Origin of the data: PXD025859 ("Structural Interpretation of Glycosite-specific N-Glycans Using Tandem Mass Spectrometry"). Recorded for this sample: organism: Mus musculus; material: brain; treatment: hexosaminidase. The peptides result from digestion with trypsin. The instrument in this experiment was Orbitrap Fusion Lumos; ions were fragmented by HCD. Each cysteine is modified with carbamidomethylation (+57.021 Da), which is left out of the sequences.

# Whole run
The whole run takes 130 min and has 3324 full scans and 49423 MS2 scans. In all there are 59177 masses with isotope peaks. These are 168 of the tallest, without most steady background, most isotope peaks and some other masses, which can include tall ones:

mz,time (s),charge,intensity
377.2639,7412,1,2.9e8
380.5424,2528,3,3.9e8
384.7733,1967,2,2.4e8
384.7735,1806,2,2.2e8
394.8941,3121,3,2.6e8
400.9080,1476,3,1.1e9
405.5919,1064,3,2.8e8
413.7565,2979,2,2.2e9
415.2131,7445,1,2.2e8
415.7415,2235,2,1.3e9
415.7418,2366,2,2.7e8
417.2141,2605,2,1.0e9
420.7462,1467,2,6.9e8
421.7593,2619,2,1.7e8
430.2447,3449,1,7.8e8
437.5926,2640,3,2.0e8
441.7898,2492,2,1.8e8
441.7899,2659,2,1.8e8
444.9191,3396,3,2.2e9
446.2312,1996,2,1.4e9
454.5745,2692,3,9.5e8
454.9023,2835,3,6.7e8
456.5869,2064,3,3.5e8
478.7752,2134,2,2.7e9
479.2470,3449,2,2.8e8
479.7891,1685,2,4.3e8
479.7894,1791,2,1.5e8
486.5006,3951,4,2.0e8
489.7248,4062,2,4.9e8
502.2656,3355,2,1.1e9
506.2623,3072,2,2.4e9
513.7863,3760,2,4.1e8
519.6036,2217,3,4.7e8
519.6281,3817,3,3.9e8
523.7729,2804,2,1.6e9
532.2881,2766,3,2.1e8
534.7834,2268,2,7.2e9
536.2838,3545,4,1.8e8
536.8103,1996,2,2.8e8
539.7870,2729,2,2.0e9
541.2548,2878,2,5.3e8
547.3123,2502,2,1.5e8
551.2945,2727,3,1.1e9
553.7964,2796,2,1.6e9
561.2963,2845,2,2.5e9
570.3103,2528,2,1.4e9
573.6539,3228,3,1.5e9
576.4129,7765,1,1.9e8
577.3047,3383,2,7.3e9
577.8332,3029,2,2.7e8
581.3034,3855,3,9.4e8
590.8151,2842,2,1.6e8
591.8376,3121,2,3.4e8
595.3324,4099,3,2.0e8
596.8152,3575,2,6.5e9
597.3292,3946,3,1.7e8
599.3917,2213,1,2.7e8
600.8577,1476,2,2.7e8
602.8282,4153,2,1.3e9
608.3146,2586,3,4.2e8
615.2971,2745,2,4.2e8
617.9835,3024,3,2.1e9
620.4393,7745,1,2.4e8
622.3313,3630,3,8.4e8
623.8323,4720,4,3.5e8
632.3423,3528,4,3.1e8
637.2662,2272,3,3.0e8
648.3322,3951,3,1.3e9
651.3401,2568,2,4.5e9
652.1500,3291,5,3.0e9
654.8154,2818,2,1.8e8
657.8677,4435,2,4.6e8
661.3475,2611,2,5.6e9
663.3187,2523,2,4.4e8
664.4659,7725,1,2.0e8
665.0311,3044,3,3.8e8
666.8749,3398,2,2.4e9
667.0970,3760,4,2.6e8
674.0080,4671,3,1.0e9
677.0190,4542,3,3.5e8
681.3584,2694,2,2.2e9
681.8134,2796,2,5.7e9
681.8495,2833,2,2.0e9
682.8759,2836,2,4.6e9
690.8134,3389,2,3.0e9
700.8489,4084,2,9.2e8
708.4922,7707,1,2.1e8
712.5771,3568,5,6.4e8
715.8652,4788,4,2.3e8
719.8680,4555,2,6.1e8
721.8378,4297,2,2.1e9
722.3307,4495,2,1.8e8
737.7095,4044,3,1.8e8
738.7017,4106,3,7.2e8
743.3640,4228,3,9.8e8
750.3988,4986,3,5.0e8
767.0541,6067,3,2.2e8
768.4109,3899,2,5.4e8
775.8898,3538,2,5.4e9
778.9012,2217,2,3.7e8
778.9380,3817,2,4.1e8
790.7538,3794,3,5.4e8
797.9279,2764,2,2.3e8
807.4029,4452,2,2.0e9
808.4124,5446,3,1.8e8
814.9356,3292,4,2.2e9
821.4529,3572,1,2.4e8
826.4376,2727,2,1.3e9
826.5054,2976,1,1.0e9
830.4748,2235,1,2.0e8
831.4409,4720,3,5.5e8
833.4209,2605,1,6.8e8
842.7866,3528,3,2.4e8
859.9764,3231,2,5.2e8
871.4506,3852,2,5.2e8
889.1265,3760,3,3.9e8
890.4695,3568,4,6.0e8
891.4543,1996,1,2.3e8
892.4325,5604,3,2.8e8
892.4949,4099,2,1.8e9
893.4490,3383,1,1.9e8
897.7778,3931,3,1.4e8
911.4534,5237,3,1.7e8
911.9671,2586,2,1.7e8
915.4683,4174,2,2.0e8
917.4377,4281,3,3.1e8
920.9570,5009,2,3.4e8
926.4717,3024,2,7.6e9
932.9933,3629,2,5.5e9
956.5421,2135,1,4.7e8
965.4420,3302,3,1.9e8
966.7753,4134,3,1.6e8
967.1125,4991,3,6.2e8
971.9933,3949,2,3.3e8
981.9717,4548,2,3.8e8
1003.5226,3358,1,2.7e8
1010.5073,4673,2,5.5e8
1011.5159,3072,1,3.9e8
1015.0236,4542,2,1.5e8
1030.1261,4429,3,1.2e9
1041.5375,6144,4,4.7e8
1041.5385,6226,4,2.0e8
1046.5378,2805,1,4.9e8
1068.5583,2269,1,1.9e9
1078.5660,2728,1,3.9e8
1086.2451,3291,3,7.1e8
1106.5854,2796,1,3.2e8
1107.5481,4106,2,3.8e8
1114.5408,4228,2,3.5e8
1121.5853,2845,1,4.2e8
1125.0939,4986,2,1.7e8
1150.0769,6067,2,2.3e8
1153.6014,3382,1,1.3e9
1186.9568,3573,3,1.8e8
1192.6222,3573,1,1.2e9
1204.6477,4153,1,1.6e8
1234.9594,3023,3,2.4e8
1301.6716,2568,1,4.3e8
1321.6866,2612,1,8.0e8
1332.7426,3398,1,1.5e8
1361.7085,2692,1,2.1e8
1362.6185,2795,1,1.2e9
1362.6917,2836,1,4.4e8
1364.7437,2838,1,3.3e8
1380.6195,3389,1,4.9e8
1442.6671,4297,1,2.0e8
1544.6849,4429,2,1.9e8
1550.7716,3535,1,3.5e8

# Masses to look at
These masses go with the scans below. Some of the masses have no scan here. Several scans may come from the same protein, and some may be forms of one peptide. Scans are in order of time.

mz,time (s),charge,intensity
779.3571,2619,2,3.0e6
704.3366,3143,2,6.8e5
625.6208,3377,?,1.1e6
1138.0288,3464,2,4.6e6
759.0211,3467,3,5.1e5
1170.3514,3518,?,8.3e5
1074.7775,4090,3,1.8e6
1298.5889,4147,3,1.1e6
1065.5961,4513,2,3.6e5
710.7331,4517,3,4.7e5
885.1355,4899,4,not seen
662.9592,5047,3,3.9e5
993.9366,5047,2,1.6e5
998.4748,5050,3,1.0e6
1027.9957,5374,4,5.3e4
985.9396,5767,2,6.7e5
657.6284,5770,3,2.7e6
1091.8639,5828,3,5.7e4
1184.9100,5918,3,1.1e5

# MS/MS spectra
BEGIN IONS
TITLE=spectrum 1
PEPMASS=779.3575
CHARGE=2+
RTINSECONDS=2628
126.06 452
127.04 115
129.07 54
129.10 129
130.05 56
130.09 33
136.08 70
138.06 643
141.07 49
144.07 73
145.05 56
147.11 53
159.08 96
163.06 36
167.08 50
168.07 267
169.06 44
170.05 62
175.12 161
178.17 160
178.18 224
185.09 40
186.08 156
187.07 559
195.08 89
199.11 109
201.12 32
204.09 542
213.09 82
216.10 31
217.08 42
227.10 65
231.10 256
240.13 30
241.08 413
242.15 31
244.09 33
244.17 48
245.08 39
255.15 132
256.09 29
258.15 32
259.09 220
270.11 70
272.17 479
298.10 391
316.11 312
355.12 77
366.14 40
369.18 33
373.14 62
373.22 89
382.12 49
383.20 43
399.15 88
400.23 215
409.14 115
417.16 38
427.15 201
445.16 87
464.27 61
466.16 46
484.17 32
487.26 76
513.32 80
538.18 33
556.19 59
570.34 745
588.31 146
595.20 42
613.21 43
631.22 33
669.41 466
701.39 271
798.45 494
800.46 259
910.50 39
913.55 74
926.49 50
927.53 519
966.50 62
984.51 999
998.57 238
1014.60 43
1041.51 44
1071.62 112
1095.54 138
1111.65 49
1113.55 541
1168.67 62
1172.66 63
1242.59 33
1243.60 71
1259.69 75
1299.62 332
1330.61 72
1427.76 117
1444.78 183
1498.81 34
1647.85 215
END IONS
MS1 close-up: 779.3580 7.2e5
Candidates, best first: {"EEGEEGEEVGLQPR": "99%"}
Source protein: Capping protein-inhibiting regulator of actin dynamics (Cracd, Q5PR69)
Fragment assignments:
m/z 159.08: int(EG-CO)
m/z 169.06: int(EG-H2O)
m/z 175.12: y1
m/z 187.07: int(EG)
m/z 231.10: a2
m/z 241.08: b2-H2O
m/z 242.15: int(LQ)
m/z 255.15: y2-NH3
m/z 259.09: b2
m/z 272.17: y2
m/z 298.10: b3-H2O
m/z 316.11: b3
m/z 373.14: int(GEEG)
m/z 383.20: y3-NH3
m/z 400.23: y3
m/z 417.16: a4
m/z 427.15: b4-H2O
m/z 445.16: b4
m/z 513.32: y4
m/z 556.19: b5-H2O
m/z 570.34: y5
m/z 613.21: b6-H2O
m/z 631.22: b6
m/z 669.41: y6
m/z 798.45: y7
m/z 966.50: y9-H2O
m/z 984.51: y9
m/z 1095.54: y10-H2O
m/z 1113.55: y10
m/z 1242.59: y11
m/z 1299.62: y12

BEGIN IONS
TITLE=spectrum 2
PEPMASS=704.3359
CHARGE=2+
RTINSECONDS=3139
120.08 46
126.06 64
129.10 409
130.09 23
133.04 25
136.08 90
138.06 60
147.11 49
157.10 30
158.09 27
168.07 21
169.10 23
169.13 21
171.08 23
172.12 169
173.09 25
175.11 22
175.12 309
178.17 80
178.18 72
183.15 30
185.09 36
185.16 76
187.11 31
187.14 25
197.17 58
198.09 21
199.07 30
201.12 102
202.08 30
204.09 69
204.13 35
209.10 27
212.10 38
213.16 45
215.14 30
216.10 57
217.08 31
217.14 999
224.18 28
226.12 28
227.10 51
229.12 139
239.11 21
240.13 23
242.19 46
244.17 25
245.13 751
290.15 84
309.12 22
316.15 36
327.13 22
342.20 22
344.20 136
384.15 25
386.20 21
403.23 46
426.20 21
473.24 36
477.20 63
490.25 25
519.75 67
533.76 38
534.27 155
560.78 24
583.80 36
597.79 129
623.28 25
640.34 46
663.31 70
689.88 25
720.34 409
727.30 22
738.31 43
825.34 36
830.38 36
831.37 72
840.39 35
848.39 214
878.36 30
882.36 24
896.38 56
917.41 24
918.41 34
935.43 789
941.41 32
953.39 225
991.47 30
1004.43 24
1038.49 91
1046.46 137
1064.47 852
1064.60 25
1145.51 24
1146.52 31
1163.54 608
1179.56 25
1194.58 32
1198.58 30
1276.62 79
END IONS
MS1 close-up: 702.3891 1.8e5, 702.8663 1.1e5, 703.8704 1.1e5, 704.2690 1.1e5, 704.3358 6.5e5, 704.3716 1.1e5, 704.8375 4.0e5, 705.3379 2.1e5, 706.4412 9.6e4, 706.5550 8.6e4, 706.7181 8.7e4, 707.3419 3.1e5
Candidates, best first: {"MLVESQGEMIDR": "99%"}
Source protein: Syntaxin-1B (Stx1b, P61264) (or a close relative)
Fragment assignments:
m/z 158.09: y1-NH3
m/z 175.12: y1
m/z 185.16: int(LV-CO)
m/z 198.09: int(SQ-H2O)
m/z 199.07: int(ES-H2O)
m/z 201.12: int(VE-CO)
m/z 213.16: int(LV)
m/z 216.10: int(SQ)
m/z 217.08: int(ES)
m/z 217.14: a2
m/z 229.12: int(VE)
m/z 245.13: b2
m/z 290.15: y2
m/z 316.15: int(VES)
m/z 342.20: int(LVE)
m/z 344.20: b3
m/z 386.20: y3-NH3
m/z 403.23: y3
m/z 473.24: b4
m/z 534.27: y4
m/z 663.31: y5
m/z 720.34: y6
m/z 830.38: y7-H2O
m/z 831.37: y7-NH3
m/z 848.39: y7
m/z 917.41: y8-H2O
m/z 918.41: y8-NH3
m/z 935.43: y8
m/z 1046.46: y9-H2O
m/z 1064.47: y9
m/z 1163.54: y10
m/z 1276.62: y11

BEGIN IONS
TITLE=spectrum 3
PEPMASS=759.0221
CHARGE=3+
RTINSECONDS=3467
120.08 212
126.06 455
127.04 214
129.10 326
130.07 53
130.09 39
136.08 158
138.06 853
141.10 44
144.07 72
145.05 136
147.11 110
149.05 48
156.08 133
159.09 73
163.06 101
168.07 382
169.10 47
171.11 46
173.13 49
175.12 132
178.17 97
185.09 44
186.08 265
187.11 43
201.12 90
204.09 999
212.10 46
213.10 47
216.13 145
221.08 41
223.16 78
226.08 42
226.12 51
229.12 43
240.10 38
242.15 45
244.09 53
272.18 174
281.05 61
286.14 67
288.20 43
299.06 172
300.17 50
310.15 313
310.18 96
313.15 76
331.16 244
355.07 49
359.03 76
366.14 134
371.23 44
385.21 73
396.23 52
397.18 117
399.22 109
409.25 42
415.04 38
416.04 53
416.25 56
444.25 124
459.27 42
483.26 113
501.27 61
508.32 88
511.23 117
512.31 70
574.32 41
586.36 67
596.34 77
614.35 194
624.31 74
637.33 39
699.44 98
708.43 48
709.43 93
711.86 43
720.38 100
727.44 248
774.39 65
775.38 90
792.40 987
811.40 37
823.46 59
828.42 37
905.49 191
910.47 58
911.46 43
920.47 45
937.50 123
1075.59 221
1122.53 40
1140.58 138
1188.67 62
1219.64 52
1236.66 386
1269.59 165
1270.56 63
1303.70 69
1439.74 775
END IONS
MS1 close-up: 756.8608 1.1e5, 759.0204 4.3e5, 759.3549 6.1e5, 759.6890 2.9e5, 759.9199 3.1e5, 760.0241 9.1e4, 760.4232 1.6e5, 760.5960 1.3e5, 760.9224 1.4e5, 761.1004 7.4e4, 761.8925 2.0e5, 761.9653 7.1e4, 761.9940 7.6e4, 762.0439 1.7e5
Candidates, best first: {"WIN(+1038.38)DTVVVYK": "90%"}
Source protein: Inactive dipeptidyl peptidase 10 (Dpp10, Q6NXK7)
Fragment assignments:
m/z 129.10: y1-H2O
m/z 130.09: y1-NH3
m/z 136.08: immonium Y
m/z 138.06: HexNAc fragment
m/z 144.07: HexNAc fragment
m/z 147.11: y1
m/z 159.09: immonium W
m/z 168.07: HexNAc-2H2O
m/z 173.13: int(TV-CO)
m/z 186.08: HexNAc-H2O
m/z 201.12: int(TV)
m/z 204.09: HexNAc
m/z 272.18: a2
m/z 300.17: b2
m/z 310.18: y2
m/z 366.14: HexHexNAc
m/z 397.18: b3-NH3
m/z 409.25: y3
m/z 508.32: y4
m/z 511.23: b4-H2O
m/z 708.43: y6
m/z 720.38: Y1++
m/z 811.40: b7-NH3
m/z 823.46: y7
m/z 828.42: b7
m/z 910.47: b8-NH3
m/z 920.47: y8-NH3
m/z 937.50: y8
m/z 1236.66: Y0
m/z 1439.74: Y1

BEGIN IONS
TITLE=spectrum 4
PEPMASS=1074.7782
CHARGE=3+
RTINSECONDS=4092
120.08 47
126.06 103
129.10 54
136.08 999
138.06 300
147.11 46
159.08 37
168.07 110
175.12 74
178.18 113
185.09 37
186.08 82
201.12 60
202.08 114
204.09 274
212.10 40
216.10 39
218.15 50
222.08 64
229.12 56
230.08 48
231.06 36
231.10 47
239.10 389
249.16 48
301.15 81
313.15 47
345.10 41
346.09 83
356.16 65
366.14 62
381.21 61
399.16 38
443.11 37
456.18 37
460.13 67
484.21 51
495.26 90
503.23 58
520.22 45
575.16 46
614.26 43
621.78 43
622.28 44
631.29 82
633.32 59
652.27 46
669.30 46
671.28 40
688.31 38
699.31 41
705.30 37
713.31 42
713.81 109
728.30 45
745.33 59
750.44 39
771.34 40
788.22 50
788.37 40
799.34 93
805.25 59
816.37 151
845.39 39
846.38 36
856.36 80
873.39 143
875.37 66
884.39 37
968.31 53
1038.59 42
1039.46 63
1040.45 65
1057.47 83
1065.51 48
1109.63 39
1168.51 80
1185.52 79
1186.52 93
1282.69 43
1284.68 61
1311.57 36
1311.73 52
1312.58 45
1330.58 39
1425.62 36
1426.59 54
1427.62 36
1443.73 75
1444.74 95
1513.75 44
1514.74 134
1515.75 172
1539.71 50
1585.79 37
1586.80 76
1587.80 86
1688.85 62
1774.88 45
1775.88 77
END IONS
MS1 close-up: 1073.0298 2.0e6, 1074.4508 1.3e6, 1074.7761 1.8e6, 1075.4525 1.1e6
Candidates, best first: {"FPSGNQGGAGPSQGSGGGTGGSVYTEDN(+0.98)DDDLYG selected as M+1": "50%", "FPSGNQGGAGPSQ(+0.98)GSGGGTGGSVYTEDNDDDLYG selected as M+1": "35%"}
Source protein: Transitional endoplasmic reticulum ATPase (Vcp, Q01853)
Fragment assignments, taking the likeliest candidate:
m/z 120.08: immonium F
m/z 136.08: immonium Y
m/z 202.08: int(GSG)
m/z 216.10: int(GGT)
m/z 239.10: y2
m/z 301.15: int(GGSV)
m/z 313.15: int(PSQ)
m/z 346.09: int(DN(+0.98)D)
m/z 356.16: int(PSGN)
m/z 484.21: int(PSGNQ)
m/z 503.23: b5
m/z 614.26: b6-NH3
m/z 631.29: b6
m/z 671.28: b7-NH3
m/z 688.31: b7
m/z 728.30: b8-NH3
m/z 745.33: b8
m/z 788.37: a9
m/z 799.34: b9-NH3
m/z 816.37: b9
m/z 845.39: a10
m/z 856.36: b10-NH3
m/z 873.39: b10
m/z 1039.46: b12-H2O
m/z 1040.45: b12-NH3
m/z 1057.47: b12
m/z 1168.51: b13-NH3
m/z 1185.52: b13
m/z 1186.52: b13 isotope
m/z 1311.57: b15-H2O
m/z 1312.58: b15-H2O isotope
m/z 1425.62: b17-H2O

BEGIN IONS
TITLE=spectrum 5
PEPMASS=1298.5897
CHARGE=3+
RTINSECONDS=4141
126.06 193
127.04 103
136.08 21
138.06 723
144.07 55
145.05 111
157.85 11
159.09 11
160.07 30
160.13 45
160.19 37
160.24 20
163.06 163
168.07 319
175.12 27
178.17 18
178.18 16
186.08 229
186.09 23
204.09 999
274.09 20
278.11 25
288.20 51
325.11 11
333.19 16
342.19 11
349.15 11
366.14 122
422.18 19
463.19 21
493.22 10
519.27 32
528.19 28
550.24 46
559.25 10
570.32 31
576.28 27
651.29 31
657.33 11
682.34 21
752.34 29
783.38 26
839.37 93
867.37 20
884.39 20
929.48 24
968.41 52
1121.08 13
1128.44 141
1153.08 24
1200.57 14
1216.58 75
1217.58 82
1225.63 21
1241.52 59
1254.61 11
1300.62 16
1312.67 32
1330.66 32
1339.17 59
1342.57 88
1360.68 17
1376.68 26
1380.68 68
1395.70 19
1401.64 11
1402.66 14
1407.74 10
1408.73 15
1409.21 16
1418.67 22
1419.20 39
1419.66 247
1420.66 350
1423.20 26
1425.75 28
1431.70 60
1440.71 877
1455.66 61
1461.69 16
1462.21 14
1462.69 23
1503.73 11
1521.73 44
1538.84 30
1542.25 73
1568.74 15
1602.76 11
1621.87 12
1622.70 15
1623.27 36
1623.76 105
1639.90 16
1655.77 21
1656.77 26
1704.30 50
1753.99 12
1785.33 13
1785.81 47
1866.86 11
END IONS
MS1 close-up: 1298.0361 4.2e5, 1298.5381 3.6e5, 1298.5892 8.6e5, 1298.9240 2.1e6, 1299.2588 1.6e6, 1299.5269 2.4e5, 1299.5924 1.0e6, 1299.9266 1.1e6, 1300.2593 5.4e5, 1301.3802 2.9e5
Candidates, best first: {"WLNRPQN(+1216.42)ISILTLCESTTGACSR": "90%"}
Source protein: Inactive dipeptidyl peptidase 10 (Dpp10, Q6NXK7)
Fragment assignments:
m/z 138.06: HexNAc fragment
m/z 144.07: HexNAc fragment
m/z 159.09: immonium W
m/z 168.07: HexNAc-2H2O
m/z 175.12: y1
m/z 186.08: HexNAc-H2O
m/z 204.09: HexNAc
m/z 366.14: HexHexNAc
m/z 422.18: y3
m/z 493.22: y4
m/z 528.19: Hex2HexNAc
m/z 550.24: y5
m/z 570.32: b4
m/z 651.29: y6
m/z 752.34: y7
m/z 839.37: y8
m/z 968.41: y9
m/z 1128.44: y10
m/z 1241.52: y11
m/z 1339.17: Y0++
m/z 1342.57: y12
m/z 1440.71: Y1++
m/z 1455.66: y13
m/z 1542.25: Y2++
m/z 1568.74: y14
m/z 1623.27: Y3++
m/z 1623.76: Y3++ isotope
m/z 1655.77: y15
m/z 1656.77: y15 isotope
m/z 1704.30: Y4++
m/z 1785.33: Y5++

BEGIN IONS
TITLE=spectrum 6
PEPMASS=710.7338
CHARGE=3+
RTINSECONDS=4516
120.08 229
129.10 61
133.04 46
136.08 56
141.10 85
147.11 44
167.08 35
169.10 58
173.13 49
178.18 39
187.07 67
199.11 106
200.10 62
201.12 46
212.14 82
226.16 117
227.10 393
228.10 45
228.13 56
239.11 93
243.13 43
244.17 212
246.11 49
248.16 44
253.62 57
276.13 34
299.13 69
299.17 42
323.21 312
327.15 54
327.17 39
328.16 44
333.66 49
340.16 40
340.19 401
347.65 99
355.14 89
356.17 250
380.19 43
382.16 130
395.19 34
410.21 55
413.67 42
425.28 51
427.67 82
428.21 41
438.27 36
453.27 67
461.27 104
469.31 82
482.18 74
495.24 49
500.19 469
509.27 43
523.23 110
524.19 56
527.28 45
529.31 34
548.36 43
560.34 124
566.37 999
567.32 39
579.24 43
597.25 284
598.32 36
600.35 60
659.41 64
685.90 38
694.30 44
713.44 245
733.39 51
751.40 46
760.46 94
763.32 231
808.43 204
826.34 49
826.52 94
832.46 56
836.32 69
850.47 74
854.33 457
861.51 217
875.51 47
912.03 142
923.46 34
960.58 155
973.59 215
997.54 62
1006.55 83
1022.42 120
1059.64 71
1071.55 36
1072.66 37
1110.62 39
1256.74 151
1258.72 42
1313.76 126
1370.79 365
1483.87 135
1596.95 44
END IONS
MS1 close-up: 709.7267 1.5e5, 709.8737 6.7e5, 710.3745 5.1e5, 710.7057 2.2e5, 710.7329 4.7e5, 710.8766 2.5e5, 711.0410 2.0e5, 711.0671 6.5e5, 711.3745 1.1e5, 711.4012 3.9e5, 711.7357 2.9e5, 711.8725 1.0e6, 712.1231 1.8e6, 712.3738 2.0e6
Candidates, best first: {"SGTVTVAQQAQVVTTVVGGVTK": "90%"}
Source protein: Host cell factor 1 (Hcfc1, Q61191)
Fragment assignments:
m/z 129.10: y1-H2O
m/z 147.11: y1
m/z 228.10: b3-H2O
m/z 246.11: b3
m/z 248.16: y2
m/z 327.17: b4-H2O
m/z 428.21: b5-H2O
m/z 461.27: y5
m/z 527.28: b6-H2O
m/z 560.34: y6
m/z 598.32: b7-H2O
m/z 659.41: y7
m/z 760.46: y8
m/z 861.51: y9
m/z 960.58: y10
m/z 1059.64: y11
m/z 1071.55: b11
Looks chimeric with: EHINLGCDVDFDIAGPSIR (3+, m/z 710.01): b3 380.19, y5 529.31, y6 600.35, y7 713.44

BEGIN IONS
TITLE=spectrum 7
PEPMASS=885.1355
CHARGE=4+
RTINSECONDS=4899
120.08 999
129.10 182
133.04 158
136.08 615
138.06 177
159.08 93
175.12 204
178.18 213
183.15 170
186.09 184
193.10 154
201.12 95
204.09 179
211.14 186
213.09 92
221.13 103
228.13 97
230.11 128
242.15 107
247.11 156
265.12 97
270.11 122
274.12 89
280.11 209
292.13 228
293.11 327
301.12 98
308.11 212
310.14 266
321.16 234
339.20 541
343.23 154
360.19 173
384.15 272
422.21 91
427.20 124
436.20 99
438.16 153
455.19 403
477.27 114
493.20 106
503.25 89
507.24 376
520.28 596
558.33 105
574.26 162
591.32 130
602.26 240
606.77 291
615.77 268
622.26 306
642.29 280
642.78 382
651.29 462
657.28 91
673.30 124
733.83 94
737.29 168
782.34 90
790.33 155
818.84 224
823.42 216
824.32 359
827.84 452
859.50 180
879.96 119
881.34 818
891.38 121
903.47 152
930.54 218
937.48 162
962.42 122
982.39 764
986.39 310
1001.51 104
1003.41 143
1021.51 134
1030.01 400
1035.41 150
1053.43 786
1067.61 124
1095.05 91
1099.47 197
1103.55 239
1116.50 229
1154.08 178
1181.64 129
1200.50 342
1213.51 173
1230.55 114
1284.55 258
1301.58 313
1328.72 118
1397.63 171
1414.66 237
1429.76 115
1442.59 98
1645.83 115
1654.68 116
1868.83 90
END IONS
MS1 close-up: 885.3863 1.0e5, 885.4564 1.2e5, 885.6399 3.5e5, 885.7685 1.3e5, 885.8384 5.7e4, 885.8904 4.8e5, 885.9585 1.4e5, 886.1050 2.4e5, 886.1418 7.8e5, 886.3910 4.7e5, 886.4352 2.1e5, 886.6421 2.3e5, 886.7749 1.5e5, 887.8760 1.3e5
Candidates, best first: {"QTFTGHESDINAICFFPKGN(+0.98)AFATGSDDATCR selected as M+1": "65%"}
Source protein: Uncharacterized protein (RCJMB04_6n13, Q5ZLB5, Gallus gallus), if the peptide is right
Fragment assignments:
m/z 120.08: immonium F
m/z 133.04: immonium C(cam)
m/z 159.08: int(TG)
m/z 175.12: y1
m/z 186.09: int(NA)
m/z 213.09: b2-NH3
m/z 228.13: int(IN)
m/z 230.11: b2
m/z 274.12: int(IC)
m/z 280.11: int(CF-CO)
m/z 308.11: int(CF)
m/z 436.20: y3
m/z 493.20: b9-H2O++
m/z 507.24: y4
m/z 606.77: b11-H2O++
m/z 615.77: b11++
m/z 622.26: y5
m/z 642.29: b12-H2O++
m/z 642.78: b12-NH3++
m/z 651.29: b12++
m/z 737.29: y6
m/z 824.32: y7
m/z 881.34: y8
m/z 982.39: y9
m/z 986.39: b9-NH3
m/z 1003.41: b9
m/z 1035.41: y10-H2O
m/z 1053.43: y10
m/z 1099.47: b10-NH3
m/z 1116.50: b10
m/z 1200.50: y11
m/z 1213.51: b11-NH3
m/z 1230.55: b11
m/z 1284.55: b12-NH3
m/z 1301.58: b12
m/z 1397.63: b13-NH3
m/z 1414.66: b13
m/z 1868.83: b16

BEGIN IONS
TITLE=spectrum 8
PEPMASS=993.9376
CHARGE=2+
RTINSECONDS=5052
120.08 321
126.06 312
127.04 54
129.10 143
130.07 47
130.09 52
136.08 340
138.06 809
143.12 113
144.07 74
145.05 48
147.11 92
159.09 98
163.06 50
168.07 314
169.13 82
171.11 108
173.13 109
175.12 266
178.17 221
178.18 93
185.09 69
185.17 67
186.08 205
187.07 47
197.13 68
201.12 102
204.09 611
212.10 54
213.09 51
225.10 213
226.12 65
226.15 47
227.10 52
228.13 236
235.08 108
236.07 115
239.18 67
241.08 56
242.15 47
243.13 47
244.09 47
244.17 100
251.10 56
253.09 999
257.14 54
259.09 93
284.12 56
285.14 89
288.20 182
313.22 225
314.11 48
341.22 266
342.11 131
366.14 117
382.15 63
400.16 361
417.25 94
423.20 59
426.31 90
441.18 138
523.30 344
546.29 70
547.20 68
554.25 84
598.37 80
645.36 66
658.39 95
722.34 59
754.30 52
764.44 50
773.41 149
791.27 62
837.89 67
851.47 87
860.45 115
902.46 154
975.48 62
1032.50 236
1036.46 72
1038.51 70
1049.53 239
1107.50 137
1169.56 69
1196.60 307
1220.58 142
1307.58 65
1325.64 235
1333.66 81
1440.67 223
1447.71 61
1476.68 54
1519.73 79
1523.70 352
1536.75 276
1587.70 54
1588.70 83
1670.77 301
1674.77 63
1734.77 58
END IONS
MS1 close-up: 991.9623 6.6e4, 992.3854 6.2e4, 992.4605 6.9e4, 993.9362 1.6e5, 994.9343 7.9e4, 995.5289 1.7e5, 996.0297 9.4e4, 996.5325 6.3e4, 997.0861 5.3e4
Candidates, best first: {"DHFM(+15.99)DEFFEQVEEIR": "99%"}
Source protein: Syntaxin-1B (Stx1b, P61264)
Fragment assignments:
m/z 120.08: immonium F
m/z 175.12: y1
m/z 225.10: a2
m/z 235.08: b2-H2O
m/z 253.09: b2
m/z 288.20: y2
m/z 382.15: b3-H2O
m/z 400.16: b3
m/z 417.25: y3
m/z 546.29: y4
m/z 547.20: b4
m/z 645.36: y5
m/z 773.41: y6
m/z 791.27: b6
m/z 902.46: y7
m/z 1032.50: y8-NH3
m/z 1049.53: y8
m/z 1196.60: y9
m/z 1325.64: y10
m/z 1440.67: y11
m/z 1523.70: y12-CH4SO
m/z 1587.70: y12
m/z 1588.70: y12 isotope
m/z 1670.77: y13-CH4SO
m/z 1734.77: y13

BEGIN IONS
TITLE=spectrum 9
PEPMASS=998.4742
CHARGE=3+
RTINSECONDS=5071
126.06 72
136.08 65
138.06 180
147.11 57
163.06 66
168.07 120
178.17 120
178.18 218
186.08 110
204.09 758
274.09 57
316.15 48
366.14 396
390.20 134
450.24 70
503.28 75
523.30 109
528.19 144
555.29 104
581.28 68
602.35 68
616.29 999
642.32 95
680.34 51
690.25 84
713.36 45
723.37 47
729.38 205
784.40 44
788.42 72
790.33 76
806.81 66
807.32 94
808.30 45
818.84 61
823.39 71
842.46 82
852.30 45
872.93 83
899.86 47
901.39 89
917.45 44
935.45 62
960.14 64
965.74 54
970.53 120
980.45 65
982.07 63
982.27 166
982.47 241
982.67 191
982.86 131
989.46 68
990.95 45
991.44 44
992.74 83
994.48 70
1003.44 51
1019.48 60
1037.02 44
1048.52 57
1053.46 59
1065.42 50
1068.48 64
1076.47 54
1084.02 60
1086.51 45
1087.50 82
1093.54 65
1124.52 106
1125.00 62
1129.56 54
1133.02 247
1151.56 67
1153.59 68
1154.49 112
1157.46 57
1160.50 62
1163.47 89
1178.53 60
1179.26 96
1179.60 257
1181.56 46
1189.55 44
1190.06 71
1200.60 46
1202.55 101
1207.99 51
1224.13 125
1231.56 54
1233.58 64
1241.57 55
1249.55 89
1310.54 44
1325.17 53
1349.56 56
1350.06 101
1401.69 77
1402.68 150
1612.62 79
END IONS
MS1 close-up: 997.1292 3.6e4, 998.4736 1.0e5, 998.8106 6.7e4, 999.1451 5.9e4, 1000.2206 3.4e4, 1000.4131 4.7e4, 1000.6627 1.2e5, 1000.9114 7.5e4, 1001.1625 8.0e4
Candidates, best first: {"S(+79.97)PQAQDTLGSLAGGQTGCTIQLLPEQDK": "85%"}
Source protein: Microtubule-associated protein 1A (Map1a, Q9QYR6)
Fragment assignments:
m/z 147.11: y1
m/z 390.20: y3
m/z 616.29: y5
m/z 729.38: y6
m/z 823.39: b8-H3PO4
m/z 842.46: y7
m/z 872.93: y16++
m/z 970.53: y8
m/z 1037.02: y20++
m/z 1065.42: b10
m/z 1151.56: b12-H3PO4
m/z 1160.50: b11-H2O
m/z 1178.53: b11
m/z 1249.55: b12
m/z 1401.69: y12

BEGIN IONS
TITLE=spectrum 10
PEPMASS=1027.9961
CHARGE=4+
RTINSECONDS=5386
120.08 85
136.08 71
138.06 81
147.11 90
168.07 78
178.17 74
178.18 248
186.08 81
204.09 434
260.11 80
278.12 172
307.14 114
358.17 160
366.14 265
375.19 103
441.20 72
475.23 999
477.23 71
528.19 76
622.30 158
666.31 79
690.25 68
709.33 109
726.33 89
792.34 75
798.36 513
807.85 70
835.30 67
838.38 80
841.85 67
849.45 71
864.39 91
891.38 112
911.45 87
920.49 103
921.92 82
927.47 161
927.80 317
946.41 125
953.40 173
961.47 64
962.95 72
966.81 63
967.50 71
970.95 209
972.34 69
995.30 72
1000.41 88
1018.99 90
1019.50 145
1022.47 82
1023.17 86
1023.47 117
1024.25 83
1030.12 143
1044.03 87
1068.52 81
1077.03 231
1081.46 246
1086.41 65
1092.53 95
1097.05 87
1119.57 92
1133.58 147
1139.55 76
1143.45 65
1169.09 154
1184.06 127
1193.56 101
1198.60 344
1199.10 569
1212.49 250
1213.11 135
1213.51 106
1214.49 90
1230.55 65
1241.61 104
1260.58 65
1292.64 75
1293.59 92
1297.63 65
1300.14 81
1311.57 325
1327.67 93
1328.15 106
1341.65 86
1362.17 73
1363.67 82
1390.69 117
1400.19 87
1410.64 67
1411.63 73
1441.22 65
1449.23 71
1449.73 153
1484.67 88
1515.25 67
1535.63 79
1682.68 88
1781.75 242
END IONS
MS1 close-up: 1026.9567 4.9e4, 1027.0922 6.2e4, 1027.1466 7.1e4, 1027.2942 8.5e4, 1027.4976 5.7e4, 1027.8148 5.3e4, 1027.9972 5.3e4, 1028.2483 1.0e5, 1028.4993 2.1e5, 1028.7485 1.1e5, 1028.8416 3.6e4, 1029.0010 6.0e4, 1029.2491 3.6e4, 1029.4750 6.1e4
Candidates, best first: {"EWYQQTHEQQQQLNVLVLASSSTVVMQDESFPACK": "99%"}
Source protein: Microtubule-associated protein 1A (Map1a, Q9QYR6)
Fragment assignments:
m/z 120.08: immonium F
m/z 136.08: immonium Y
m/z 147.11: y1
m/z 307.14: y2
m/z 358.17: int(QQT)
m/z 375.19: int(SSTV)
m/z 475.23: y4
m/z 622.30: y5
m/z 709.33: y6
m/z 807.85: b12++
m/z 838.38: y7
m/z 864.39: b13++
m/z 953.40: y8
m/z 970.95: b15++
m/z 1018.99: b16-NH3++
m/z 1019.50: b16-NH3++ isotope
m/z 1077.03: b17++
m/z 1081.46: y9
m/z 1133.58: b18++
m/z 1169.09: b19++
m/z 1212.49: y10
m/z 1311.57: y11
m/z 1341.65: b23-NH3++
m/z 1390.69: b24-H2O++
m/z 1410.64: y12
m/z 1411.63: y12 isotope
m/z 1449.23: b25++
m/z 1449.73: b25++ isotope

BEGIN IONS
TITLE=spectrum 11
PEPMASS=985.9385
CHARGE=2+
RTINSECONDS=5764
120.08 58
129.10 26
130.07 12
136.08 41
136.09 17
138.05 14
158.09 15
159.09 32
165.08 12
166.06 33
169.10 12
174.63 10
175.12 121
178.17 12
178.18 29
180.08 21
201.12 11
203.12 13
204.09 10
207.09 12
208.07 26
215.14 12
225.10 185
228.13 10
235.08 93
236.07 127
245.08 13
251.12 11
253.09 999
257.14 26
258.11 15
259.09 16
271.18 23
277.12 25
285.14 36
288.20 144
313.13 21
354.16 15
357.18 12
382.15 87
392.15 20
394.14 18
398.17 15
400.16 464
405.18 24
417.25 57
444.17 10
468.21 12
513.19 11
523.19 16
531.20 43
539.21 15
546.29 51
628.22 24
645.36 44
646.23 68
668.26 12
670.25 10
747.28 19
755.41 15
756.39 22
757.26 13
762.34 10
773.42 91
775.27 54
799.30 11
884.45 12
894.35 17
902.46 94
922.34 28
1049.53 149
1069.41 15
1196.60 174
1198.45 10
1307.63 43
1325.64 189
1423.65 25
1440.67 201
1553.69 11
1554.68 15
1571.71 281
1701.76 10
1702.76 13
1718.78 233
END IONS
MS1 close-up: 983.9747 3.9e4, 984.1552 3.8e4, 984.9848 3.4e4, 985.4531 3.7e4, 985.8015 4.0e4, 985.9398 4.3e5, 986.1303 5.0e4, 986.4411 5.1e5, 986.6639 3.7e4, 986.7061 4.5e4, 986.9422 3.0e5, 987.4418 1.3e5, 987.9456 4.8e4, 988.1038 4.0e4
Compared with scan 8, this peptide measures about 16.00 Da lighter. Shared peaks include scan 8's y4, y5, y6, y7, y8, y9, y10 and y11. Shifted by that mass: that scan's b4 to 531.20, b6 to 775.27, y12 to 1571.71, y13 to 1718.78.
Candidates, best first: {"DHFMDEFFEQVEEIR": "99%"}
Source protein: Syntaxin-1B (Stx1b, P61264)
Fragment assignments:
m/z 120.08: immonium F
m/z 158.09: y1-NH3
m/z 175.12: y1
m/z 225.10: a2
m/z 228.13: int(QV)
m/z 235.08: b2-H2O
m/z 245.08: int(DE)
m/z 253.09: b2
m/z 257.14: int(HF-CO)
m/z 258.11: int(EQ)
m/z 259.09: int(EE)
m/z 271.18: y2-NH3
m/z 277.12: int(EF)
m/z 285.14: int(HF)
m/z 288.20: y2
m/z 357.18: int(EQV)
m/z 382.15: b3-H2O
m/z 392.15: int(DEF)
m/z 394.14: int(FMD)
m/z 400.16: b3
m/z 405.18: int(FEQ)
m/z 417.25: y3
m/z 513.19: b4-H2O
m/z 523.19: int(FMDE)
m/z 531.20: b4
m/z 539.21: int(DEFF)
m/z 546.29: y4
m/z 628.22: b5-H2O
m/z 645.36: y5
m/z 646.23: b5
m/z 747.28: a6
m/z 755.41: y6-H2O
m/z 756.39: y6-NH3
m/z 757.26: b6-H2O
m/z 773.42: y6
m/z 775.27: b6
m/z 884.45: y7-H2O
m/z 894.35: a7
m/z 902.46: y7
m/z 922.34: b7
m/z 1049.53: y8
m/z 1069.41: b8
m/z 1196.60: y9
m/z 1198.45: b9
m/z 1307.63: y10-H2O
m/z 1325.64: y10
m/z 1423.65: y11-NH3
m/z 1440.67: y11
m/z 1553.69: y12-H2O
m/z 1554.68: y12-NH3
m/z 1571.71: y12
m/z 1701.76: y13-NH3
m/z 1702.76: y13-NH3 isotope
m/z 1718.78: y13

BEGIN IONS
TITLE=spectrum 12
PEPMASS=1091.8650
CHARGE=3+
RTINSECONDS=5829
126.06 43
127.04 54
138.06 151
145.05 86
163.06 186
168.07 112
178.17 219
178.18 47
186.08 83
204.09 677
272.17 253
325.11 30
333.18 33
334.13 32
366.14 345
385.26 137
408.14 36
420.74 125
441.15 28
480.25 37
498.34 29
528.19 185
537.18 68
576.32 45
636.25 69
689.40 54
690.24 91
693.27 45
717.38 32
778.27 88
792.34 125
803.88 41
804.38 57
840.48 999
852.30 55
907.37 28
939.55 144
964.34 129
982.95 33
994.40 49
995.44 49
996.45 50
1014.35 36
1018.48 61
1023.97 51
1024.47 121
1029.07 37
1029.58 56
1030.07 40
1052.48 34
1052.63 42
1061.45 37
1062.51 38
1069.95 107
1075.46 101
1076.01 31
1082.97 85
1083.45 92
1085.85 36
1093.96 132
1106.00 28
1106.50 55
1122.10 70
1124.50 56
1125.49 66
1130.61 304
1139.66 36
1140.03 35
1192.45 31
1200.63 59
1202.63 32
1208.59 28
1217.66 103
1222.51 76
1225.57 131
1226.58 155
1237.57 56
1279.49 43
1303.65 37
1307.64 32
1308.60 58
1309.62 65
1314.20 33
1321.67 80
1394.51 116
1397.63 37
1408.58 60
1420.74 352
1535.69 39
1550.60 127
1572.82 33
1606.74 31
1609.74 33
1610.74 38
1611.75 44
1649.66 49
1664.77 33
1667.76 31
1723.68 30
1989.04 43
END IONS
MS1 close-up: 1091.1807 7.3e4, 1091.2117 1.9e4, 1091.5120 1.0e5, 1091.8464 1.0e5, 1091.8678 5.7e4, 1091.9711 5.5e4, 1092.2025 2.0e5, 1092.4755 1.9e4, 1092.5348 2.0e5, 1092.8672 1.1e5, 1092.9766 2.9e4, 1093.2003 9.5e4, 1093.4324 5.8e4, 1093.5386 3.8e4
Candidates, best first: {"LAFLMINDSLVPNMIIPR plus an N-glycan near 1216 Da; its composition is open": "90%"}
Source protein: Inactive dipeptidyl peptidase 10 (Dpp10, Q6NXK7)
Fragment assignments:
m/z 138.06: HexNAc fragment
m/z 168.07: HexNAc-2H2O
m/z 186.08: HexNAc-H2O
m/z 204.09: HexNAc
m/z 272.17: y2
m/z 366.14: HexHexNAc
m/z 385.26: y3
m/z 420.74: y7++
m/z 498.34: y4
m/z 528.19: Hex2HexNAc
m/z 576.32: b5
m/z 689.40: b6
m/z 840.48: y7
m/z 939.55: y8
m/z 1029.07: Y0++
m/z 1029.58: Y0++ isotope
m/z 1052.63: y9
m/z 1130.61: Y1++
m/z 1139.66: y10
m/z 1200.63: b11-NH3
m/z 1217.66: b11

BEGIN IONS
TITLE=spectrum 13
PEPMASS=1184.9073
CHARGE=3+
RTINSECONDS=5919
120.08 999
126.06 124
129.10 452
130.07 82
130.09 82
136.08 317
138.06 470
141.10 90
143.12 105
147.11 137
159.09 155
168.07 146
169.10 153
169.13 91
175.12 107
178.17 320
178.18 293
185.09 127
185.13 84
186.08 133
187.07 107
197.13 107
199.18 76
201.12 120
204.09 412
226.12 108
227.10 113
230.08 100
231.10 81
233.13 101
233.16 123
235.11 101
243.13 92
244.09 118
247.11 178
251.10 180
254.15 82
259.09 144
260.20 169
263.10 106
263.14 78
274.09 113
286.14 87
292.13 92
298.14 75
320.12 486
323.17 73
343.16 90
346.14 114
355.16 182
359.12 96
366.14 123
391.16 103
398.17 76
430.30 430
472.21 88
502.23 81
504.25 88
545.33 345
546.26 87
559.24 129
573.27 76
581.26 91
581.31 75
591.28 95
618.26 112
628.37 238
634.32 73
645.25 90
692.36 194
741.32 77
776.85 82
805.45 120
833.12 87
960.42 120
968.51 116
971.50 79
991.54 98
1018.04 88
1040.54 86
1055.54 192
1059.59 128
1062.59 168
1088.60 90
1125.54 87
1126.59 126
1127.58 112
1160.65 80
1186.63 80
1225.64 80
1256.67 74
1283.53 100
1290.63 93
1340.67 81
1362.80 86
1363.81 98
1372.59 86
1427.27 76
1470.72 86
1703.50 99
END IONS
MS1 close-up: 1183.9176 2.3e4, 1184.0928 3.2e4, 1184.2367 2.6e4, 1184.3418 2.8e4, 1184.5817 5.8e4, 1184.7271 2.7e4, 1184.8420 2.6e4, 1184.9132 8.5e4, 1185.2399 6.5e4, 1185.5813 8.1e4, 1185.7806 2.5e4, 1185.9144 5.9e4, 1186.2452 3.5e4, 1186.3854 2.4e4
Candidates, best first: {"GDFLASLENDIKPAFGTNQEDYASYIM(+15.99)N(+0.98)GIIK selected as M+1": "75%", "GDFLASLENDIKPAFGTN(+0.98)QEDYASYIM(+15.99)N(+0.98)GIIK": "5%"}
Source protein: Vesicle-fusing ATPase (Nsf, P46460), if the peptide is right
Fragment assignments, taking the likeliest candidate:
m/z 120.08: immonium F
m/z 129.10: y1-H2O
m/z 130.09: y1-NH3
m/z 136.08: immonium Y
m/z 147.11: y1
m/z 260.20: y2
m/z 286.14: int(N(+0.98)GI)
m/z 292.13: a3
m/z 320.12: b3
m/z 343.16: int(NDI)
m/z 359.12: int(END)
m/z 430.30: y4
m/z 472.21: int(LEND)
m/z 504.25: b5
m/z 545.33: y5
m/z 573.27: b6-H2O
m/z 591.28: b6
m/z 628.37: y6-CH4SO
m/z 692.36: y6
m/z 805.45: y7
m/z 968.51: y8
m/z 991.54: y9-CH4SO
m/z 1055.54: y9
m/z 1062.59: y10-CH4SO
m/z 1126.59: y10
m/z 1340.67: y12-CH4SO

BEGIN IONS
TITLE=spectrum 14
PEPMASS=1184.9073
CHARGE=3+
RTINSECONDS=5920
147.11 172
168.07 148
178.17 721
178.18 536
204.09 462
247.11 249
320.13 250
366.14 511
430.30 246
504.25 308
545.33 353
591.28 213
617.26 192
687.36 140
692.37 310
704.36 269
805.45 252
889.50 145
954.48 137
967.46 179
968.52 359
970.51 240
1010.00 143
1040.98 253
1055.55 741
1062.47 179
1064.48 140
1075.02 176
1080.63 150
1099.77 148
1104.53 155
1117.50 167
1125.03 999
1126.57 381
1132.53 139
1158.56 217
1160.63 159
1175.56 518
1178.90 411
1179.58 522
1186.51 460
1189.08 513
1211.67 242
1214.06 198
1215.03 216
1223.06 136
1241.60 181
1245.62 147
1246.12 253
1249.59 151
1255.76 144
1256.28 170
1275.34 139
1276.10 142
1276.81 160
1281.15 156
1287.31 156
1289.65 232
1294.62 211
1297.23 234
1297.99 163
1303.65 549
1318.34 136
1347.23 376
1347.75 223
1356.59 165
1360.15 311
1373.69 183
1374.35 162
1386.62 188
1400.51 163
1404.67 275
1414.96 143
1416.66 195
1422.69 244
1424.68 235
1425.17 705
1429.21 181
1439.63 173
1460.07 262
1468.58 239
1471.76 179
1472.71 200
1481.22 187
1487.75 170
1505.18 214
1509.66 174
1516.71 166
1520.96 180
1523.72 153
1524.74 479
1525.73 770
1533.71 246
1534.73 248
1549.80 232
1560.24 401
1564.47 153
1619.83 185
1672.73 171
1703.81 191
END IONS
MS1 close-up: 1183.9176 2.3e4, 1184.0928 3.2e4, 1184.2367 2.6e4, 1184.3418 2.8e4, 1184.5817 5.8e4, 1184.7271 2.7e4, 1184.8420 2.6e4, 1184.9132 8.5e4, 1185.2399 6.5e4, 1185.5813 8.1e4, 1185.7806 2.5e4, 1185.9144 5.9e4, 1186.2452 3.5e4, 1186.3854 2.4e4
Candidates, best first: {"GDFLASLENDIKPAFGTNQEDYASYIM(+15.99)N(+0.98)GIIK selected as M+1": "90%"}
Source protein: Vesicle-fusing ATPase (Nsf, P46460)
Fragment assignments:
m/z 147.11: y1
m/z 320.13: b3
m/z 430.30: y4
m/z 504.25: b5
m/z 545.33: y5
m/z 591.28: b6
m/z 692.37: y6
m/z 704.36: b7
m/z 805.45: y7
m/z 967.46: y17++
m/z 968.52: y8
m/z 1010.00: b19++
m/z 1040.98: y18++
m/z 1055.55: y9
m/z 1062.47: b10
m/z 1125.03: y20++
m/z 1175.56: b11
m/z 1178.90: precursor-NH3+++
m/z 1189.08: y21++
m/z 1245.62: y22++
m/z 1246.12: y22++ isotope
m/z 1289.65: y11
m/z 1294.62: y23-NH3++
m/z 1303.65: b12
m/z 1360.15: y24++
m/z 1404.67: y12
m/z 1424.68: y25++
m/z 1471.76: b14
m/z 1472.71: y26-NH3++
m/z 1481.22: y26++
m/z 1524.74: y27++
m/z 1533.71: y13
m/z 1560.24: y28++

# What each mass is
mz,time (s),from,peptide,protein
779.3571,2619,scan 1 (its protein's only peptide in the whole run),EEGEEGEEVGLQPR,Cracd (rests on one peptide)
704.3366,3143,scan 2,MLVESQGEMIDR,Stx1b (or a close relative)
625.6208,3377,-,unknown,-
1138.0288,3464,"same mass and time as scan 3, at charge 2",WIN(+1038.38)DTVVVYK,Dpp10
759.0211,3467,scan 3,WIN(+1038.38)DTVVVYK,Dpp10
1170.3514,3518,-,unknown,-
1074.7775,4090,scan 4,FPSGNQGGAGPSQGSGGGTGGSVYTEDN(+0.98)DDDLYG selected as M+1 (uncertain),Vcp
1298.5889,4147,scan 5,WLNRPQN(+1216.42)ISILTLCESTTGACSR,Dpp10
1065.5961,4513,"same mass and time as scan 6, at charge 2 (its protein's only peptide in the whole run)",SGTVTVAQQAQVVTTVVGGVTK,Hcfc1 (rests on one peptide)
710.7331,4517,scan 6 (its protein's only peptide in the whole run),SGTVTVAQQAQVVTTVVGGVTK,Hcfc1 (rests on one peptide)
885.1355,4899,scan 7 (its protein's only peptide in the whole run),QTFTGHESDINAICFFPKGN(+0.98)AFATGSDDATCR selected as M+1 (uncertain),"Uncharacterized protein (Q5ZLB5), if the peptide is right (rests on one peptide)"
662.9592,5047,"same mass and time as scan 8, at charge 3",DHFM(+15.99)DEFFEQVEEIR,Stx1b
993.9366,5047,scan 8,DHFM(+15.99)DEFFEQVEEIR,Stx1b
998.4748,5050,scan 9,S(+79.97)PQAQDTLGSLAGGQTGCTIQLLPEQDK,Map1a
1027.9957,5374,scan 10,EWYQQTHEQQQQLNVLVLASSSTVVMQDESFPACK,Map1a
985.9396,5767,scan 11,DHFMDEFFEQVEEIR,Stx1b
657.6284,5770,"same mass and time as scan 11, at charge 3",DHFMDEFFEQVEEIR,Stx1b
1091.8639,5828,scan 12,LAFLMINDSLVPNMIIPR carrying about 1216 Da of N-glycan of unsettled composition,Dpp10
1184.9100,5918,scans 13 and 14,GDFLASLENDIKPAFGTNQEDYASYIM(+15.99)N(+0.98)GIIK selected as M+1,Nsf

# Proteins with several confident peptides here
- Scans 2, 8 and 11: 2 peptides of Syntaxin-1B (Stx1b, P61264). These scans cover residues 26-40 and 220-231 of its 288 residues. 1 of the peptides could also come from a close relative.
- Scans 3, 5 and 12: 3 peptides of Inactive dipeptidyl peptidase 10 (Dpp10, Q6NXK7). These scans cover residues 89-98, 252-269 and 337-359 of its 797 residues.
- Scans 9 and 10: 2 peptides of Microtubule-associated protein 1A (Map1a, Q9QYR6). These scans cover residues 1062-1089 and 2739-2773 of its 2776 residues.